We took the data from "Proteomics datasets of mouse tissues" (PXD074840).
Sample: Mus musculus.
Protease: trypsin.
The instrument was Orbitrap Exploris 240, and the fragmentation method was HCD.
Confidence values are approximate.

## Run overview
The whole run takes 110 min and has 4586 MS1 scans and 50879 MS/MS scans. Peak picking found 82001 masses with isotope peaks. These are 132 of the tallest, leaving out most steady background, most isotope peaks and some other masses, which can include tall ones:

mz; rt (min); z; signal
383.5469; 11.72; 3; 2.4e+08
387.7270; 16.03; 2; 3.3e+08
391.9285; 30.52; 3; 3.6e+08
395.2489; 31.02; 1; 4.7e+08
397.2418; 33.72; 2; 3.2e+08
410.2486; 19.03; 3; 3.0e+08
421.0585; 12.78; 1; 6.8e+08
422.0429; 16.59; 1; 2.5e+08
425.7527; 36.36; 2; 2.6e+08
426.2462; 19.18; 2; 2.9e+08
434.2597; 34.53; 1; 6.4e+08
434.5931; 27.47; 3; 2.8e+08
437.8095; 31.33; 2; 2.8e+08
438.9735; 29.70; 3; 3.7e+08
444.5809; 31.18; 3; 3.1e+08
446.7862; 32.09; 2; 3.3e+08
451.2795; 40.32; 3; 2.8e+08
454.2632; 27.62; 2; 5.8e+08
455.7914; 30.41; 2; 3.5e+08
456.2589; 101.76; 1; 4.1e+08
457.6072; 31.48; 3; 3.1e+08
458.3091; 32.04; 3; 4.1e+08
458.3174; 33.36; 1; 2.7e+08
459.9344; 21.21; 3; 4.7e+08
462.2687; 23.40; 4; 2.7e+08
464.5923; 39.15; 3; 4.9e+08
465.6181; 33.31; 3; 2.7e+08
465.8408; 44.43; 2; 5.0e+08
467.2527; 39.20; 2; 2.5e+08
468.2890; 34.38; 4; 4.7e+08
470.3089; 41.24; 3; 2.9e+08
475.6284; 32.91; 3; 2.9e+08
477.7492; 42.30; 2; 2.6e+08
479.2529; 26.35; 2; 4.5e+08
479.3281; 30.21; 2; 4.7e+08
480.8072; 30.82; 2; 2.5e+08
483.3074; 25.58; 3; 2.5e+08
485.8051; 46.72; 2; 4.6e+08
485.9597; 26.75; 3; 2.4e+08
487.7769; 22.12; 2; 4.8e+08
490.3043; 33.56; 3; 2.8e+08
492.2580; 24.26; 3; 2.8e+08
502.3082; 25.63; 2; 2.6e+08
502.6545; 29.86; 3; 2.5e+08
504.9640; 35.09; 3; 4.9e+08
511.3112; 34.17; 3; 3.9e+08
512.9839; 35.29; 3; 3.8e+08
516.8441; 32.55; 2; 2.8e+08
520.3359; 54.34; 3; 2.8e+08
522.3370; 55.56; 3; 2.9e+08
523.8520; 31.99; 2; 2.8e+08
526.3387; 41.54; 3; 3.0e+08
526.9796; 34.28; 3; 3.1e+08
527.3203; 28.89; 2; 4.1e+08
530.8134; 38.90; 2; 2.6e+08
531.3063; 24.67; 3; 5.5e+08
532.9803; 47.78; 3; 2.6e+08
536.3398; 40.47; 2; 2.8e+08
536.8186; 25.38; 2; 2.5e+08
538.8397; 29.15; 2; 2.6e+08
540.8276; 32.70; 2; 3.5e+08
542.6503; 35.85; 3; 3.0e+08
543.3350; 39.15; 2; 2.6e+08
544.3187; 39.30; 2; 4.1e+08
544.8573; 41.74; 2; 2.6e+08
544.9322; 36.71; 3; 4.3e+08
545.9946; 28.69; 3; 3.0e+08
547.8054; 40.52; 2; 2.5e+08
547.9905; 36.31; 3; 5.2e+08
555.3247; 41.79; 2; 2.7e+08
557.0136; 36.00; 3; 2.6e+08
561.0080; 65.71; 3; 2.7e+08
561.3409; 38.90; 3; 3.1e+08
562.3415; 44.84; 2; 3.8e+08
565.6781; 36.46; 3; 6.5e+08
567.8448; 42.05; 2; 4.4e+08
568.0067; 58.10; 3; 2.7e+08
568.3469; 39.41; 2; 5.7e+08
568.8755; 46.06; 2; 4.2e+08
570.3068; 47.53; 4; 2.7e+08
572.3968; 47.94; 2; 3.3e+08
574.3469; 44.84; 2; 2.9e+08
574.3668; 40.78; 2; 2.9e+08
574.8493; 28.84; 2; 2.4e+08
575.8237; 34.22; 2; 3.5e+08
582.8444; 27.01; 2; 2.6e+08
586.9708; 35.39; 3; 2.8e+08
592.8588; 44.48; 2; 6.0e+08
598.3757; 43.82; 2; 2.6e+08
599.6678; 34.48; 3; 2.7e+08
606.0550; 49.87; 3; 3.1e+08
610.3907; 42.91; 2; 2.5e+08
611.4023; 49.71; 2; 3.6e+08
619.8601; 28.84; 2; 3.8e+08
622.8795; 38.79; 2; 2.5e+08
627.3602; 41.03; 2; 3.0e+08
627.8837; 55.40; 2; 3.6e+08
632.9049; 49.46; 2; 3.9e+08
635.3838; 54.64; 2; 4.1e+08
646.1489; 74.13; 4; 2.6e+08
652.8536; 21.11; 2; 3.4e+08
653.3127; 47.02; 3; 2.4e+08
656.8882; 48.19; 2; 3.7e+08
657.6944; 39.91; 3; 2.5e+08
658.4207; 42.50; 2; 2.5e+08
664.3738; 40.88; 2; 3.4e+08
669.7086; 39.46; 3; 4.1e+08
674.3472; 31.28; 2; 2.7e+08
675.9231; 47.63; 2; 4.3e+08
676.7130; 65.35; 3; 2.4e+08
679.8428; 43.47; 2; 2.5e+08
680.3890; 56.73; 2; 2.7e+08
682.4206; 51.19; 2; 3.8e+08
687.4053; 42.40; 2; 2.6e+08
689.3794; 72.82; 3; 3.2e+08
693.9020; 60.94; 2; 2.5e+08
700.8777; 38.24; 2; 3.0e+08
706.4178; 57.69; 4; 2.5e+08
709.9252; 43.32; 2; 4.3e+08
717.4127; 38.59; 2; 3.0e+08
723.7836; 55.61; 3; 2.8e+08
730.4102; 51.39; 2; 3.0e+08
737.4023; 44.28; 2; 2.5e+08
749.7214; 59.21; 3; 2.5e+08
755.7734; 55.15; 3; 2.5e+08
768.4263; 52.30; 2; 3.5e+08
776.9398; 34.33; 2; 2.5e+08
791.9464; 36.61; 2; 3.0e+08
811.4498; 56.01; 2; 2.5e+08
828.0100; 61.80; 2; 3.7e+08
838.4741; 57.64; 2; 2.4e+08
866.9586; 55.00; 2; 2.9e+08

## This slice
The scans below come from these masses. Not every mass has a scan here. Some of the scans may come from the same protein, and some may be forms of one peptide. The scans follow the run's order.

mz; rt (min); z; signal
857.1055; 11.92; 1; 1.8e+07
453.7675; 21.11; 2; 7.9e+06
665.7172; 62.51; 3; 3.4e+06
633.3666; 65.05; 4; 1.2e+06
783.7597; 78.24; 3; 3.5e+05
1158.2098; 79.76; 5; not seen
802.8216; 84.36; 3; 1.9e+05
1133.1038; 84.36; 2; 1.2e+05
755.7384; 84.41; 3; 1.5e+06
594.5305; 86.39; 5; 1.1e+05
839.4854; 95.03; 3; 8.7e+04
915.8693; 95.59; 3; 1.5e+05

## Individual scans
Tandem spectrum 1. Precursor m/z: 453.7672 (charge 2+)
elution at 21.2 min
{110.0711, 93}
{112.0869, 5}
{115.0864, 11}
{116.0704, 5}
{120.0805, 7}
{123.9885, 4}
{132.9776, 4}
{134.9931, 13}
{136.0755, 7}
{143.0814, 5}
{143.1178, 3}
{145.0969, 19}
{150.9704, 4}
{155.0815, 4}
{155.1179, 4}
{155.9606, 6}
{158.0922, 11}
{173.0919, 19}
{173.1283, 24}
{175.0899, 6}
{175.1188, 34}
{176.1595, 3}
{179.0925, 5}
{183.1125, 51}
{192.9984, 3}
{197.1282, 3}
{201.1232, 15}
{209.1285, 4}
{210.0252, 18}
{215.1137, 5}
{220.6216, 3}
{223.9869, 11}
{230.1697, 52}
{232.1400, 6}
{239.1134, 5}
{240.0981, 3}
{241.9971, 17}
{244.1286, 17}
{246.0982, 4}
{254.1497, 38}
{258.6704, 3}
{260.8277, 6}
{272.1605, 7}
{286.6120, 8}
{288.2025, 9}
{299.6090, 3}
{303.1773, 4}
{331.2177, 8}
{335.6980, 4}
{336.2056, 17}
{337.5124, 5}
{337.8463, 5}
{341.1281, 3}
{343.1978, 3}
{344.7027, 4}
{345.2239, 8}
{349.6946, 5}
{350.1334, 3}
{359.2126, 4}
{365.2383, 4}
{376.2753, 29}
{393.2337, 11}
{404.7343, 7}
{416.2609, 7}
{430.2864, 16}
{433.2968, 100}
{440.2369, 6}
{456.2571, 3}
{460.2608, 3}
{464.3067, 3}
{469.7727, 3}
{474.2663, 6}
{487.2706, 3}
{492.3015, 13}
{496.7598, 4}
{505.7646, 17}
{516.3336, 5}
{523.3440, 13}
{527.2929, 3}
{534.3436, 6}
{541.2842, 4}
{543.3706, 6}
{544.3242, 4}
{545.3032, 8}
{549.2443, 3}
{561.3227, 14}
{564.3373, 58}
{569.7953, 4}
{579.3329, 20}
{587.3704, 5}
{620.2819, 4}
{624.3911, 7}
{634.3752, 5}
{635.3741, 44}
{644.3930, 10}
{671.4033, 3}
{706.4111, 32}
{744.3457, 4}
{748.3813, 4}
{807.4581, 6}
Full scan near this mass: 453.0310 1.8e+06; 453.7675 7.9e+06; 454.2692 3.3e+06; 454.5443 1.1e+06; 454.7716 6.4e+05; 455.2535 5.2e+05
Peptide: VTAAMGK[TMT6plex], 99%
From: Large ribosomal subunit protein eL27 (Rpl27, P61358)
What each peak is: a2 (173.1283); b2-H2O (183.1125); b2 (201.1232); cleaved tag (230.1697); internal-TAA (244.1286); b3-H2O (254.1497); b3 (272.1605); b4 (343.1978); y1 (376.2753); y2 (433.2968); y3 (564.3373); y4 (635.3741); y5 (706.4111); y6 (807.4581)

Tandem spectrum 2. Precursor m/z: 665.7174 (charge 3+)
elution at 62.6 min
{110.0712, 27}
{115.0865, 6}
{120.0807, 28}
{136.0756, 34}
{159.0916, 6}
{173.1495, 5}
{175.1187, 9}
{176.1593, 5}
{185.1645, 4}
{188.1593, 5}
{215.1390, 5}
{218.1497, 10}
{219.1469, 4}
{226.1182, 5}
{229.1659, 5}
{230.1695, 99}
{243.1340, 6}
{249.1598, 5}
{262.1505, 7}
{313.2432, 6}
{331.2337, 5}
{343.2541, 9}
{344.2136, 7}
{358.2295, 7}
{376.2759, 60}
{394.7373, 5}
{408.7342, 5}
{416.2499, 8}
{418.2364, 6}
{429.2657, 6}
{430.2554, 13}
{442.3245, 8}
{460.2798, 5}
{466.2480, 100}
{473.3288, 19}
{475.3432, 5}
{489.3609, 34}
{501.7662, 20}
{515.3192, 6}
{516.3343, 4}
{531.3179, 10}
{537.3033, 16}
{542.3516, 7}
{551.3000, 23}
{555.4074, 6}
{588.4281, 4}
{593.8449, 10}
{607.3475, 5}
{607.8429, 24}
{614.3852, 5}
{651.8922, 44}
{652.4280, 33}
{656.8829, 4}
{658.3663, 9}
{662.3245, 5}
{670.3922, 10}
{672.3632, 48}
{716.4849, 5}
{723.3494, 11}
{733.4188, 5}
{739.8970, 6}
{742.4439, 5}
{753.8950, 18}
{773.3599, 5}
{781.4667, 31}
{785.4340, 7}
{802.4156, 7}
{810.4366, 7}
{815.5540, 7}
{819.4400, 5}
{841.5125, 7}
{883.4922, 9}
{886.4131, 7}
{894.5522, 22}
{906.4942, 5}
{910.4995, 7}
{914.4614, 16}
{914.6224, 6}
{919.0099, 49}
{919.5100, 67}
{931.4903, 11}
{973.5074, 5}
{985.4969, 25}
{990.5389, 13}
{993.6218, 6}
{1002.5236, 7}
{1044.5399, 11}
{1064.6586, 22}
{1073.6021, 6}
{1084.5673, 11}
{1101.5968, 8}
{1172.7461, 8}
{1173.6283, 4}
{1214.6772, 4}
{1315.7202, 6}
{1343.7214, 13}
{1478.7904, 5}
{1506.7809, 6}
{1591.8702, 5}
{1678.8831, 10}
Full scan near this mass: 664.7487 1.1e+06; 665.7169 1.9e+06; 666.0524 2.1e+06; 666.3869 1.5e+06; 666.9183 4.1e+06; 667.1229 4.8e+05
Peptide: [TMT6plex]-GMLREDAVLEYLK[TMT6plex], 99%
From: Moesin (Msn, P26041)
What each peak is: imm. Y (136.0756); internal-LE-CO (215.1390); cleaved tag (230.1695); internal-LE (243.1340); b4++ (344.2136); y1 (376.2759); b5++ (408.7342); b2 (418.2364); b6++ (466.2480); y2 (489.3609); b7++ (501.7662); b3 (531.3179); b8++ (551.3000); b9++ (607.8429); y3 (652.4280); b4-NH3 (670.3922); b10++ (672.3632); b11++ (753.8950); y4 (781.4667); b12++ (810.4366); y5 (894.5522); b6-NH3 (914.4614); b6 (931.4903); b7-NH3 (985.4969); y6 (993.6218); b7 (1002.5236); y7 (1064.6586); a8 (1073.6021); b8-NH3 (1084.5673); b8 (1101.5968); b9 (1214.6772); a10 (1315.7202); b10 (1343.7214); a11 (1478.7904); b11 (1506.7809)
Probable co-eluting peptide: [TMT6plex]-WVVQVLK[TMT6plex] (2+), giving b2 (515.3192); y3 (588.4281); b3 (614.3852); y4 (716.4849); b4 (742.4439); y5 (815.5540); b5 (841.5125); y6 (914.6224)

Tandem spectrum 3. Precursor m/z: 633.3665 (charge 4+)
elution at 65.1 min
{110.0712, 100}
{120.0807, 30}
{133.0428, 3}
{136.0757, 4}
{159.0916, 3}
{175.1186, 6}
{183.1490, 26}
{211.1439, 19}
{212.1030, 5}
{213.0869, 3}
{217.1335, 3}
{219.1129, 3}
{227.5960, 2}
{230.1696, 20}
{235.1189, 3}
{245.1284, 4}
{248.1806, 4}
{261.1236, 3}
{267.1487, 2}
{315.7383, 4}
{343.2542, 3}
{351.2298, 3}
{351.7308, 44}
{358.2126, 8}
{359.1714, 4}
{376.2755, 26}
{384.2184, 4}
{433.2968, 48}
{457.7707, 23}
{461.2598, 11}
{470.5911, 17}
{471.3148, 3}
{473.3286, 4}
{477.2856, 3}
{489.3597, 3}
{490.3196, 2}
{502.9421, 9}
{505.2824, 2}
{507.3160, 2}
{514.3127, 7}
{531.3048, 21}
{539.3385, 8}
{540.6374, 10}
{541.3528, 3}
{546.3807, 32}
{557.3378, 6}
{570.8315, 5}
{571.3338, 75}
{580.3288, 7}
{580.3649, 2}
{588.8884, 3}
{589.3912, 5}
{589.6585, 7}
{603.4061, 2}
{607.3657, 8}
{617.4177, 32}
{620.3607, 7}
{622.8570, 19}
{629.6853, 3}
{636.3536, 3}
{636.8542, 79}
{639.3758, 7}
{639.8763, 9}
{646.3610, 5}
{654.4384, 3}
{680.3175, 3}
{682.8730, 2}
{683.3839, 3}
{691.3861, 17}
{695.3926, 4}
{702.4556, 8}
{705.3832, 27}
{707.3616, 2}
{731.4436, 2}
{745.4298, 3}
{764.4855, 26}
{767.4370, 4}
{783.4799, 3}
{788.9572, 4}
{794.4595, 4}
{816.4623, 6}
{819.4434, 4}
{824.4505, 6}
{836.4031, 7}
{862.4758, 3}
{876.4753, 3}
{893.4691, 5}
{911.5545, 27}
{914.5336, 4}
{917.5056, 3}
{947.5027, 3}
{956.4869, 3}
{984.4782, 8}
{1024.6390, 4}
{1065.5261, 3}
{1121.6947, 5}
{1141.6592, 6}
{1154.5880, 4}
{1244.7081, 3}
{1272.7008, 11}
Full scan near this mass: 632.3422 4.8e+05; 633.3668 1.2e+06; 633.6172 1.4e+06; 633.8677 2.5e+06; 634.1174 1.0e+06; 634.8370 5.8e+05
Peptide: [TMT6plex]-K[TMT6plex]DPDINMHPLFFALGK[TMT6plex], 99%
From: Acyl-CoA (8-3)-desaturase (Fads1, Q920L1)
What each peak is: imm. H (110.0712); imm. F (120.0807); internal-PL-CO (183.1490); internal-PL (211.1439); internal-DP (213.0869); internal-FA (219.1129); cleaved tag (230.1696); internal-HP (235.1189); b2++ (351.7308); internal-PLF (358.2126); internal-INM (359.1714); y1 (376.2755); y2 (433.2968); b4++ (457.7707); b8+++ (470.5911); b9+++ (502.9421); internal-PLFF (505.2824); b5++ (514.3127); b10+++ (540.6374); y3 (546.3807); b6++ (571.3338); b11+++ (589.6585); y4 (617.4177); b7++ (636.8542); y10++ (695.3926); b2 (702.4556); b8++ (705.3832); y5 (764.4855); y6 (911.5545); b4 (914.5336); y7 (1024.6390); y8 (1121.6947); b6 (1141.6592); a7 (1244.7081); b7 (1272.7008)

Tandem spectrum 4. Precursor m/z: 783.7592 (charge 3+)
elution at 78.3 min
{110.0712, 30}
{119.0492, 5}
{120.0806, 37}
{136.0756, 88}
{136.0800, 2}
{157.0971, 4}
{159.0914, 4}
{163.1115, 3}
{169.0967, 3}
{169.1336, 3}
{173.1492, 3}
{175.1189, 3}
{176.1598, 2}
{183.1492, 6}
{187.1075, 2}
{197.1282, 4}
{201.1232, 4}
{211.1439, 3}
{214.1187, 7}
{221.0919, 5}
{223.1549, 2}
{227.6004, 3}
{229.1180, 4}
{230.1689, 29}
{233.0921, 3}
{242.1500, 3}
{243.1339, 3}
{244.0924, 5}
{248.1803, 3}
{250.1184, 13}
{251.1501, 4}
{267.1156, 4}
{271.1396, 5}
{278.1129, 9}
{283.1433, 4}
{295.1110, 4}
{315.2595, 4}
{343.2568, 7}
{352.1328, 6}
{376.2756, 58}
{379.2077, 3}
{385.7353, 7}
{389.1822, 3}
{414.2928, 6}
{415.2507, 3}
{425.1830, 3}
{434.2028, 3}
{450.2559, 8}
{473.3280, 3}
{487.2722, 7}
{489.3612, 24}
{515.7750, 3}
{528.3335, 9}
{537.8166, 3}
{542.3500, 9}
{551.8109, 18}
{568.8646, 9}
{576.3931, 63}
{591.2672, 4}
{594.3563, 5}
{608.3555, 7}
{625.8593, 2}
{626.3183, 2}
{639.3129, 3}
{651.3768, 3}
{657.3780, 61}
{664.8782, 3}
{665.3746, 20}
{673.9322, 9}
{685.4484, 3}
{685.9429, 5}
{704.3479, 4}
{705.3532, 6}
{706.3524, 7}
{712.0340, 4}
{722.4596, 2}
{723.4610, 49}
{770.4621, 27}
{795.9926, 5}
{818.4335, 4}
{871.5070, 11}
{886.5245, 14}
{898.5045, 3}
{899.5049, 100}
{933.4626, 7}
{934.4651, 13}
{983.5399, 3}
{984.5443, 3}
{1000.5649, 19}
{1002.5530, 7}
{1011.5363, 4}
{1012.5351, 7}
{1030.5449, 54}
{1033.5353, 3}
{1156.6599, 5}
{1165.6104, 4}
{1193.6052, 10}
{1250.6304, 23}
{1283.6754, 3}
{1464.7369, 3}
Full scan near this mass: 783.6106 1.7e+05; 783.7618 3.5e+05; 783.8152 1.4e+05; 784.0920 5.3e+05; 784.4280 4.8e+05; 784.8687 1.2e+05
Peptide: [TMT6plex]-IAQDLEMYGVNYFSIK[TMT6plex], 99%
From: Moesin (Msn, P26041)
What each peak is: imm. F (120.0806); imm. Y (136.0756); internal-GV (157.0971); internal-SI (201.1232); internal-VN (214.1187); internal-YG (221.0919); internal-DL (229.1180); cleaved tag (230.1689); internal-LE (243.1339); internal-QD (244.0924); internal-NY-CO (250.1184); internal-MY-CO (267.1156); internal-GVN (271.1396); internal-NY (278.1129); internal-MY (295.1110); a1 (315.2595); b1 (343.2568); internal-MYG (352.1328); y1 (376.2756); b2 (414.2928); internal-NYF (425.1830); internal-YGVN (434.2028); y2 (489.3612); b3 (542.3500); y3 (576.3931); b4 (657.3780); y4 (723.4610); b5 (770.4621); a6 (871.5070); y5 (886.5245); b6 (899.5049); y6-NH3 (983.5399); y6-NH3 iso1 (984.5443); y6 (1000.5649); a7 (1002.5530); b7-H2O (1012.5351); b7 (1030.5449); y8 (1156.6599); a8 (1165.6104); b8 (1193.6052); b9 (1250.6304)

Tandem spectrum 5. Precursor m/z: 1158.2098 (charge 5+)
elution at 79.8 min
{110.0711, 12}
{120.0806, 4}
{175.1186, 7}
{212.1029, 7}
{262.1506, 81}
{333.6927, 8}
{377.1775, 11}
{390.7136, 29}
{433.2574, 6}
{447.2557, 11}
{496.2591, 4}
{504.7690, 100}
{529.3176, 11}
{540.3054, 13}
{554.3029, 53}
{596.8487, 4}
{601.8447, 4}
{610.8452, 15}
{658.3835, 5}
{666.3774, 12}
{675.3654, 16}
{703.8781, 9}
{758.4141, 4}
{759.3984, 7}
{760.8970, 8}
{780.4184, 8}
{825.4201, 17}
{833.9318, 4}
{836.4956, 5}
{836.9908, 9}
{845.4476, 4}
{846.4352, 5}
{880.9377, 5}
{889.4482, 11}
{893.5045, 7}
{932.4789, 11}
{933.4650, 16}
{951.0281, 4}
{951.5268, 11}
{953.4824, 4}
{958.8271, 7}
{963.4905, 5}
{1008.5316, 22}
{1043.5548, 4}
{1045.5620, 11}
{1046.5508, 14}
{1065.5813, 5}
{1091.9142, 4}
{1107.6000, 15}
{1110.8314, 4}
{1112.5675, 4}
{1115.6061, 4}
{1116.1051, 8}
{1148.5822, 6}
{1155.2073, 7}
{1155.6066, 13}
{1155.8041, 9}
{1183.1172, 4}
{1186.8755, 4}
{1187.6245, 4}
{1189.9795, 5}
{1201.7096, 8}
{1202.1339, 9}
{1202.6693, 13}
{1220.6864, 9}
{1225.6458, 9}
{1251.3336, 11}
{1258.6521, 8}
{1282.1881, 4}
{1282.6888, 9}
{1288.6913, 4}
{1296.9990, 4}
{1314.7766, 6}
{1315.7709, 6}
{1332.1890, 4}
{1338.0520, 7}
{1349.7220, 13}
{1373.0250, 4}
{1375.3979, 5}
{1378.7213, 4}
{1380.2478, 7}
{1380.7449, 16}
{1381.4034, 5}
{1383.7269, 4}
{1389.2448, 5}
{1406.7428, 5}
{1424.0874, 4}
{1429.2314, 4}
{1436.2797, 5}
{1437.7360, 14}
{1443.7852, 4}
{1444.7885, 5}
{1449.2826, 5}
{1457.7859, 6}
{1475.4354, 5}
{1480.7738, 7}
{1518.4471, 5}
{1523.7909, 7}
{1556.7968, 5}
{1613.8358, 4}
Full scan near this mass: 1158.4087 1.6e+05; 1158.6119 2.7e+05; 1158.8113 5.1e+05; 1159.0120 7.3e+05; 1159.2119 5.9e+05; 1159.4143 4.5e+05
Peptide: no peptide assigned

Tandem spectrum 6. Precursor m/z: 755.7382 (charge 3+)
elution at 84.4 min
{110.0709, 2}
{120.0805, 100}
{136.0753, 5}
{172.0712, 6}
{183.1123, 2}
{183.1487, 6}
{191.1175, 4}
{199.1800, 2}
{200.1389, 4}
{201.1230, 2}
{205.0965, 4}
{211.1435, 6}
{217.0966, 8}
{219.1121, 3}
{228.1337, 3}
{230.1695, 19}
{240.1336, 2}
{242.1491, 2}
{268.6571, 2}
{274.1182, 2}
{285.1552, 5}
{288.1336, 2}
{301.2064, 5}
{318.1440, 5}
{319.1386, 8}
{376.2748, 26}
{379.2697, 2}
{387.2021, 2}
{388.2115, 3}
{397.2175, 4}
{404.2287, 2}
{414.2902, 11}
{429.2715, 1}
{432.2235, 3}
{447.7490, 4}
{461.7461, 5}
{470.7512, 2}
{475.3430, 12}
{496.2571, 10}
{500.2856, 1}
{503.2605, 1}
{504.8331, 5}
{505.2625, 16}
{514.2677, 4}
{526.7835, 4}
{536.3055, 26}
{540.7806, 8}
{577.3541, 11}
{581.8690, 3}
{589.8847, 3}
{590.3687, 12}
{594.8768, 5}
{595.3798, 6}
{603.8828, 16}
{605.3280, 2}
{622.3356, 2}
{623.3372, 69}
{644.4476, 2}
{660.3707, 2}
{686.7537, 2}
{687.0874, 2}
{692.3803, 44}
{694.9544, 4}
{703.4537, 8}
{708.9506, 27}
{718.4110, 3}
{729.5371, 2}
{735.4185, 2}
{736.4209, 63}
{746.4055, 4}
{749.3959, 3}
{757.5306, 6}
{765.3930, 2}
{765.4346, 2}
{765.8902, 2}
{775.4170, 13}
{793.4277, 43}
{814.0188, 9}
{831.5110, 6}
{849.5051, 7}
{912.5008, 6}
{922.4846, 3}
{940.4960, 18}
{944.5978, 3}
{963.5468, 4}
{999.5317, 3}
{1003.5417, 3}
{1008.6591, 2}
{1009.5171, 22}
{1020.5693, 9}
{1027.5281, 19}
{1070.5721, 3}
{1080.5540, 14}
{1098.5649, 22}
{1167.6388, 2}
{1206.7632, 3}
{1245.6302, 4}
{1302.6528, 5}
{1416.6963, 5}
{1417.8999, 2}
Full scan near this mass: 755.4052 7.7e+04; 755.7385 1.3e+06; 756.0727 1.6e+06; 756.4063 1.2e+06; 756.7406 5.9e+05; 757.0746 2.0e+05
Peptide: [TMT6plex]-ALYDTFSAFGNILSC[Carbamidomethyl]K[TMT6plex], 99%
From: Polyadenylate-binding protein 1 (Pabpc1, P29341)
What each peak is: imm. F (120.0805); imm. Y (136.0753); internal-GN (172.0712); internal-LS-H2O (183.1123); internal-AF-CO (191.1175); internal-NI-CO (200.1389); internal-LS (201.1230); internal-FG (205.0965); internal-AF (219.1121); internal-NI (228.1337); cleaved tag (230.1695); y2++ (268.6571); internal-GNI (285.1552); b1 (301.2064); internal-FGN (319.1386); y1 (376.2748); b2 (414.2902); internal-FGNI (432.2235); y2 (536.3055); b3 (577.3541); y3-H2O (605.3280); y3 (623.3372); b4 (692.3803); y4-H2O (718.4110); y4 (736.4209); a5 (765.4346); b5-H2O (775.4170); b5 (793.4277); y5 (849.5051); a6 (912.5008); b6-H2O (922.4846); b6 (940.4960); y6 (963.5468); a7 (999.5317); y7-NH3 (1003.5417); b7-H2O (1009.5171); y7 (1020.5693); b7 (1027.5281); a8 (1070.5721); b8-H2O (1080.5540); b8 (1098.5649); y8 (1167.6388); b9 (1245.6302); b10 (1302.6528); b11 (1416.6963)

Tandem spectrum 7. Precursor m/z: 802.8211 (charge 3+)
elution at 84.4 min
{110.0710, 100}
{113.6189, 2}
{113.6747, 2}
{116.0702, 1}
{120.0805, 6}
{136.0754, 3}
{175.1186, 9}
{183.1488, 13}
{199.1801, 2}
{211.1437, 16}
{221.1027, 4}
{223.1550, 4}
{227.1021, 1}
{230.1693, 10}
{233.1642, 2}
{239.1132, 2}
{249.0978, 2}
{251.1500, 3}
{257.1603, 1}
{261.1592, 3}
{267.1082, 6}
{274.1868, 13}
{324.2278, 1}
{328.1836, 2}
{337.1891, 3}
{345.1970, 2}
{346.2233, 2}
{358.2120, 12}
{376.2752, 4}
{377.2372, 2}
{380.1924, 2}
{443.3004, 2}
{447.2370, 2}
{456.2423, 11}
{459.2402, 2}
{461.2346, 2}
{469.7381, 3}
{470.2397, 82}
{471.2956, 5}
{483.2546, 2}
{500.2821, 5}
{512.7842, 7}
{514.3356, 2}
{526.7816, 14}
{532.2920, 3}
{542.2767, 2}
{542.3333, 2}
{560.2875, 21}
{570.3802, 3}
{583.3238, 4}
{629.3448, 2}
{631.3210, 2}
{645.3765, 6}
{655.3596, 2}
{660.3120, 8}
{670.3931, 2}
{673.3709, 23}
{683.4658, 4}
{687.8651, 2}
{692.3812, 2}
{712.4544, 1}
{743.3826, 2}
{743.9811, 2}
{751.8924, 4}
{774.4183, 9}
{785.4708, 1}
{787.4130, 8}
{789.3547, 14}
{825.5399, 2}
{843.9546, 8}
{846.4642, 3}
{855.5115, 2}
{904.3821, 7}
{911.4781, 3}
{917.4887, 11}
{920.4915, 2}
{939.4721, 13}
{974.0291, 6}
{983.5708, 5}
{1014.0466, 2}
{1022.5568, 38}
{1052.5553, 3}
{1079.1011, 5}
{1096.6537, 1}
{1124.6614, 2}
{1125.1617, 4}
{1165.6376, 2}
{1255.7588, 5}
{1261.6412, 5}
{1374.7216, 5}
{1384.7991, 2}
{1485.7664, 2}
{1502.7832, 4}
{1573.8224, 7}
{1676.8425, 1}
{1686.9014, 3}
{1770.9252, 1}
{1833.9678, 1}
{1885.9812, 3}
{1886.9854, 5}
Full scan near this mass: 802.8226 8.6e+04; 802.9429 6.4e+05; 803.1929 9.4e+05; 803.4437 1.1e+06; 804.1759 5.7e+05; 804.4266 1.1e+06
Peptide: [TMT6plex]-FVTDIDELGK[TMT6plex]DLLLK[TMT6plex], 90%
From: Cyclin-dependent kinase 6 (Cdk6, Q64261)
What each peak is: imm. F (120.0805); cleaved tag (230.1693); y1 (376.2752); b1 (377.2372); b4 (692.3812); y9++ (743.9811); b11++ (846.4642); b6 (920.4915)
Probable co-eluting peptide: [TMT6plex]-DNTIEHLLPLFLAQLK[TMT6plex]DEC[Carbamidomethyl]PEVR (4+), giving y1 (175.1186); y2 (274.1868); b2 (459.2402); y4 (500.2821); b3 (560.2875); y5 (660.3120); b4 (673.3709); y6 (789.3547); y7 (904.3821); b6 (939.4721); b7 (1052.5553); b8 (1165.6376); y8 (1261.6412); y9 (1374.7216); y10 (1502.7832); y11 (1573.8224); y12 (1686.9014); y13 (1833.9678)

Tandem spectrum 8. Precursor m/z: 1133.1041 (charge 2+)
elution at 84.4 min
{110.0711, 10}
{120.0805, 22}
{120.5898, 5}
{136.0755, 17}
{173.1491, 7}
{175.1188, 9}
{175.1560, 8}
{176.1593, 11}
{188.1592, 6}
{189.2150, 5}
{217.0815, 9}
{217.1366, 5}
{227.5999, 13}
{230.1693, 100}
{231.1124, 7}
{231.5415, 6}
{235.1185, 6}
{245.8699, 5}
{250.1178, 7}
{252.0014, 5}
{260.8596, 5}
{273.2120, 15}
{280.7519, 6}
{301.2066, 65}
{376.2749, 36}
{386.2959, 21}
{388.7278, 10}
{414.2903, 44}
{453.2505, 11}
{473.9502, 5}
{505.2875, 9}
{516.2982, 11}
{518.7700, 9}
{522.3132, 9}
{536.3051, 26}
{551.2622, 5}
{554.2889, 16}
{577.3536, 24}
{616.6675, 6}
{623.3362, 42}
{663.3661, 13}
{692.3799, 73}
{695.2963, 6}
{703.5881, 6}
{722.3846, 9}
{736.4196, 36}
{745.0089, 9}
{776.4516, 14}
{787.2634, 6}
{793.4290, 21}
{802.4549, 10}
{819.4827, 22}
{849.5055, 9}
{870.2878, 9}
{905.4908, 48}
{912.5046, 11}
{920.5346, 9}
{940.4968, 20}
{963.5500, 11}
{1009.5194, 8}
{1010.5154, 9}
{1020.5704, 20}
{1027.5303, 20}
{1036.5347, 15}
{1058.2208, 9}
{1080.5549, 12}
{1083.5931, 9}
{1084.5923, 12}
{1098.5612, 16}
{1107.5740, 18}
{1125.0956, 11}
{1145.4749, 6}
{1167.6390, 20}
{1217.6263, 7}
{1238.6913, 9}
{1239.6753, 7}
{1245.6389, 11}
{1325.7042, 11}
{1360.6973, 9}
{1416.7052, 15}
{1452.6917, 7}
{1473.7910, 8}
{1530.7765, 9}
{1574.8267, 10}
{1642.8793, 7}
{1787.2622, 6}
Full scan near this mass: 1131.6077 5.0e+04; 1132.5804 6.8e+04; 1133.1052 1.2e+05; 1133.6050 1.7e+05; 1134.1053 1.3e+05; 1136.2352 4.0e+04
The same neutral mass as scan 6, in a different charge state and at about the same time. The peaks in common include scan 6's y1, y2, y3, y4, y5, y6, y7 and y8.
Peptide: [TMT6plex]-ALYDTFSAFGNILSC[Carbamidomethyl]K[TMT6plex], 99%
From: Polyadenylate-binding protein 1 (Pabpc1, P29341)
What each peak is: imm. F (120.0805); imm. Y (136.0755); internal-DT (217.0815); cleaved tag (230.1693); a1 (273.2120); b1 (301.2066); y1 (376.2749); a2 (386.2959); b2 (414.2903); y2 (536.3051); b3 (577.3536); y3 (623.3362); b4 (692.3799); y4 (736.4196); b5 (793.4290); y5 (849.5055); a6 (912.5046); b6 (940.4968); y6 (963.5500); b7-H2O (1009.5194); b7-H2O iso1 (1010.5154); y7 (1020.5704); b7 (1027.5303); b8-H2O (1080.5549); b8 (1098.5612); y8 (1167.6390); b9 (1245.6389); y10 (1325.7042); b11 (1416.7052); b13 (1642.8793)

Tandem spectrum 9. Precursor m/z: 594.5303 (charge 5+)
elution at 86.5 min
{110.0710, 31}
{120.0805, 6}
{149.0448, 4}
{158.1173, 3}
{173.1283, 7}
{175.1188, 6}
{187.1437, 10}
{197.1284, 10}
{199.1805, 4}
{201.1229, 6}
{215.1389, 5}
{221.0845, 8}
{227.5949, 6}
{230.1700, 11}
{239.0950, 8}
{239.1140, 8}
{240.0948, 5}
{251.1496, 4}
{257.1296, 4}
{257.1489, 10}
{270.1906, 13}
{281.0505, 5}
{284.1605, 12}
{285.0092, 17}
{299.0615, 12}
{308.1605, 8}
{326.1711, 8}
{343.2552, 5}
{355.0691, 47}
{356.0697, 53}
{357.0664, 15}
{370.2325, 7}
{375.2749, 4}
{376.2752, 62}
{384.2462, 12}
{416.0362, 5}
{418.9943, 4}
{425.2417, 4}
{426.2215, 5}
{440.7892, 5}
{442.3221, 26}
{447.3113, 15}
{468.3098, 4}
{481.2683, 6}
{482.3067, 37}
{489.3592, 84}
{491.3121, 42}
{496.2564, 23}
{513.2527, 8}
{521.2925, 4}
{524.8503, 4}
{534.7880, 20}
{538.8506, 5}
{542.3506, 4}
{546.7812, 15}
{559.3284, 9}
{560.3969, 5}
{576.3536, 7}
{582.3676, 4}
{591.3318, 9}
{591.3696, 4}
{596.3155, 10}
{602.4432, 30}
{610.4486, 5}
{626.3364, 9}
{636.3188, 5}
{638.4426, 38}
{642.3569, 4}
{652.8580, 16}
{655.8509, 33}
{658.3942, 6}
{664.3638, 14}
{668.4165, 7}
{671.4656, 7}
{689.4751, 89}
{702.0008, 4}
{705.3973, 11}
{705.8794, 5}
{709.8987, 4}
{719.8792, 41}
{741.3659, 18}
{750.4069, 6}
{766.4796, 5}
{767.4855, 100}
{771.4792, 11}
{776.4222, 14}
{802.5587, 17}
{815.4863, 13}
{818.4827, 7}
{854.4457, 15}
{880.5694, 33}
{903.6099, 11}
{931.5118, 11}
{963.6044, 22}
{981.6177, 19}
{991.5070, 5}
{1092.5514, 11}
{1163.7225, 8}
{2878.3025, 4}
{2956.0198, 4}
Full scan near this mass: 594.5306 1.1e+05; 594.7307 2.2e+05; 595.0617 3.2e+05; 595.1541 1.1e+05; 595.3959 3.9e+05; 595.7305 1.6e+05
Peptide: [TMT6plex]-DLTVLC[Carbamidomethyl]HLEQLLLVTHLDLSHNR, 98%
From: Geranylgeranyl transferase type-2 subunit alpha (Rabggta, Q9JHK4)
What each peak is: imm. H (110.0710); y1 (175.1188); cleaved tag (230.1700); y4++ (257.1296); y3 (426.2215); y8++ (496.2564); y4 (513.2527); b7++ (534.7880); y9++ (546.7812); b3 (559.3284); b8++ (591.3318); y10++ (596.3155); y5 (626.3364); y11++ (652.8580); b9++ (655.8509); b4 (658.3942); b10++ (719.8792); y6 (741.3659); b5 (771.4792); b11++ (776.4222); y7 (854.4457); b6 (931.5118); y8 (991.5070); y9 (1092.5514)
Probable co-eluting peptide: [TMT6plex]-IVPVEITISLLK[TMT6plex] (3+), giving y1 (376.2752); b2 (442.3221); y2 (489.3592); y3 (602.4432); b4 (638.4426); y4 (689.4751); b5 (767.4855); y5 (802.5587); b6 (880.5694); y6 (903.6099); b7 (981.6177)

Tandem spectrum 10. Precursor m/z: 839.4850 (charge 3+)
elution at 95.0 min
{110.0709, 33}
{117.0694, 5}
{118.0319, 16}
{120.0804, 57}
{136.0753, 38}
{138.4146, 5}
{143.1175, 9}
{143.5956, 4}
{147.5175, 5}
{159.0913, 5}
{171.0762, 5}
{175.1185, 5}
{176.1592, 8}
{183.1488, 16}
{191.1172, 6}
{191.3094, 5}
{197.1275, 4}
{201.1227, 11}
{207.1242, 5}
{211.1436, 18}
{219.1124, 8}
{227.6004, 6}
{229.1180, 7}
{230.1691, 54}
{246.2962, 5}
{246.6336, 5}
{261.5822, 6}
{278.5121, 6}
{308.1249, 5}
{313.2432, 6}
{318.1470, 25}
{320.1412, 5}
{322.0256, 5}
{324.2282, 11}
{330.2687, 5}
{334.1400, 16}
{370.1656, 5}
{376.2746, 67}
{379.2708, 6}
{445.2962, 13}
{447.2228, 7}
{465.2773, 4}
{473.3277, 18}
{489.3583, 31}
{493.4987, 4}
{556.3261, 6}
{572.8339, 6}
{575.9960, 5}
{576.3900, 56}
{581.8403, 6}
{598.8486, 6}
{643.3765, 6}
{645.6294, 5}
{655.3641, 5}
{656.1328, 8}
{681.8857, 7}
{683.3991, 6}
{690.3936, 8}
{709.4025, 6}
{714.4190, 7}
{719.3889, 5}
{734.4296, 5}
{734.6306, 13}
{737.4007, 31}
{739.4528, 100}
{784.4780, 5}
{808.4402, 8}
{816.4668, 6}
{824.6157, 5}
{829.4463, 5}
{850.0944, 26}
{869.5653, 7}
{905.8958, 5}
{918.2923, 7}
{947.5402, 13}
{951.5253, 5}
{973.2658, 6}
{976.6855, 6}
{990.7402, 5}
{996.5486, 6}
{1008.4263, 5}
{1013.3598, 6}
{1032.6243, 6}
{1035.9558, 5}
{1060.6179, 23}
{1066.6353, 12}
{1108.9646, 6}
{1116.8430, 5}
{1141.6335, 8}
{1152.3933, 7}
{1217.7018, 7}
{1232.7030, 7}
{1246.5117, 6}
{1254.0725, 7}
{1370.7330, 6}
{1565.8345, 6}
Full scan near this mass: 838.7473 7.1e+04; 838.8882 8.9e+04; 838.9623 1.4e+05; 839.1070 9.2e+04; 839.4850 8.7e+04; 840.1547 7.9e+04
Peptide: YESK[TMT6plex]PLLTAFADIVYSLK[TMT6plex], 99%
From: Acyl-CoA (8-3)-desaturase (Fads1, Q920L1)
What each peak is: imm. F (120.0804); imm. Y (136.0753); internal-PL-CO (183.1488); internal-AF-CO (191.1172); internal-SL (201.1227); internal-PL (211.1436); internal-AF (219.1124); internal-DI (229.1180); cleaved tag (230.1691); internal-PLL (324.2282); internal-FAD (334.1400); y1 (376.2746); internal-SK[TMT6plex] (445.2962); internal-FADI (447.2228); y2 (489.3583); y3 (576.3900); internal-PLLTAF (643.3765); b10++ (690.3936); a4 (709.4025); b4-H2O (719.3889); b4 (737.4007); y4 (739.4528); b6 (947.5402); a7 (1032.6243); b7 (1060.6179); y7 (1066.6353); b9 (1232.7030); b12 (1565.8345)

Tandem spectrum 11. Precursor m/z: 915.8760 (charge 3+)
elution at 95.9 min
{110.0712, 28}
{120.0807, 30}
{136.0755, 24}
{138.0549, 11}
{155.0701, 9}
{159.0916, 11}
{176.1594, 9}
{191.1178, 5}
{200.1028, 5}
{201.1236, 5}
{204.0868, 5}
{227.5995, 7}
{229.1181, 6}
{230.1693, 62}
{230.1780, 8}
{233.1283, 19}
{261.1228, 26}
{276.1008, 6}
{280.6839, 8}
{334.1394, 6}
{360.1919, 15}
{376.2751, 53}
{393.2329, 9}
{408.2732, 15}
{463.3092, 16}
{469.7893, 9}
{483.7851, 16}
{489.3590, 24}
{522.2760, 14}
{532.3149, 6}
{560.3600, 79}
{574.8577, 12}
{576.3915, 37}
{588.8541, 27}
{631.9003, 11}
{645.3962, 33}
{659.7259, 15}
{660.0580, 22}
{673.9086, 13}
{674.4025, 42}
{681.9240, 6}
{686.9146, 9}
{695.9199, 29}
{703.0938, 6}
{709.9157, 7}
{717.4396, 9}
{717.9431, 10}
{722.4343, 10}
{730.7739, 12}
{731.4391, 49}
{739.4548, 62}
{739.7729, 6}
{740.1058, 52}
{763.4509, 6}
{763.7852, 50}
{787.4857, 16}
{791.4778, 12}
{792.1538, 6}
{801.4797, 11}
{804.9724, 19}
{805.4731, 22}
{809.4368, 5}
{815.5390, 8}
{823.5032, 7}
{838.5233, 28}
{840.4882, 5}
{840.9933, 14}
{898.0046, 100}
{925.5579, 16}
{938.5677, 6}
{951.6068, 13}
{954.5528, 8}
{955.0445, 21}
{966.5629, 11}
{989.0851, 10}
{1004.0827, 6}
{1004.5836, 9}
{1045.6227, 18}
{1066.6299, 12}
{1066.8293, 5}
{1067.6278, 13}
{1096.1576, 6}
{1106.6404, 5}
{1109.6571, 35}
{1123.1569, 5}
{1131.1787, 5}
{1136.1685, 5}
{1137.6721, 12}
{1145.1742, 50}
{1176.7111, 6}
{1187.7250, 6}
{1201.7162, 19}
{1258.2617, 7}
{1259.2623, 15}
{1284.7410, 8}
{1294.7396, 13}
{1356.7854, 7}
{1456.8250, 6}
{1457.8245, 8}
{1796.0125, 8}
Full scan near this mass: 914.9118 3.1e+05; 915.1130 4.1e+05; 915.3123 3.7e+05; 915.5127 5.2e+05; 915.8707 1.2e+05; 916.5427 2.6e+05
Compared with scan 10, this peptide measures about 229.17 Da heavier. Shared peaks include scan 10's y1, y2, y3, y4 and y7. Moved by the same mass, divided by the ion's charge: that scan's b4 to 966.5629, b6 to 1176.7111, b10++ to 804.9724.
Peptide: [TMT6plex]-YESK[TMT6plex]PLLTAFADIVYSLK[TMT6plex], 99%
From: Acyl-CoA (8-3)-desaturase (Fads1, Q920L1)
What each peak is: imm. F (120.0807); imm. Y (136.0755); internal-SL (201.1236); internal-DI (229.1181); cleaved tag (230.1693); internal-FAD (334.1394); y1 (376.2751); b1 (393.2329); b4++ (483.7851); y2 (489.3590); b2 (522.2760); b5++ (532.3149); y3 (576.3915); b6++ (588.8541); b7++ (645.3962); b8-H2O++ (686.9146); b8++ (695.9199); y4-NH3 (722.4343); b9++ (731.4391); y4 (739.4548); b10++ (804.9724); b10++ iso1 (805.4731); y5 (838.5233); b11++ (840.4882); b12++ (898.0046); a4 (938.5677); y6 (951.6068); b13++ (954.5528); b4 (966.5629); b14++ (1004.0827); b14++ iso1 (1004.5836); y7 (1066.6299); y7 iso1 (1067.6278); y8 (1137.6721); b6 (1176.7111); y9 (1284.7410); y11 (1456.8250); y11 iso1 (1457.8245)

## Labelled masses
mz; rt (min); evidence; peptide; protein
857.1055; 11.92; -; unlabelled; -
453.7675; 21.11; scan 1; VTAAMGK[TMT6plex]; Rpl27
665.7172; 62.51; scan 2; [TMT6plex]-GMLREDAVLEYLK[TMT6plex]; Msn
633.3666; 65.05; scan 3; [TMT6plex]-K[TMT6plex]DPDINMHPLFFALGK[TMT6plex]; Fads1
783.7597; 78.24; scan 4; [TMT6plex]-IAQDLEMYGVNYFSIK[TMT6plex]; Msn
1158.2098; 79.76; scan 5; unlabelled; -
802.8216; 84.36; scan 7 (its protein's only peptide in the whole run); [TMT6plex]-FVTDIDELGK[TMT6plex]DLLLK[TMT6plex]; Cdk6 (rests on one peptide)
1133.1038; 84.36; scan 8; [TMT6plex]-ALYDTFSAFGNILSC[Carbamidomethyl]K[TMT6plex]; Pabpc1
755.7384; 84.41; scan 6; [TMT6plex]-ALYDTFSAFGNILSC[Carbamidomethyl]K[TMT6plex]; Pabpc1
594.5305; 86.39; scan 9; [TMT6plex]-DLTVLC[Carbamidomethyl]HLEQLLLVTHLDLSHNR; Rabggta
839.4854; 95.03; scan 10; YESK[TMT6plex]PLLTAFADIVYSLK[TMT6plex]; Fads1
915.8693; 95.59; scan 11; [TMT6plex]-YESK[TMT6plex]PLLTAFADIVYSLK[TMT6plex]; Fads1

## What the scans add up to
- Scans 2 and 4: 2 peptides of Moesin (Msn, P26041). These scans cover residues 181-209 of its 577 residues.
- Scans 3, 10 and 11: 2 peptides of Acyl-CoA (8-3)-desaturase (Fads1, Q920L1). These scans cover residues 231-246 and 417-434 of its 447 residues.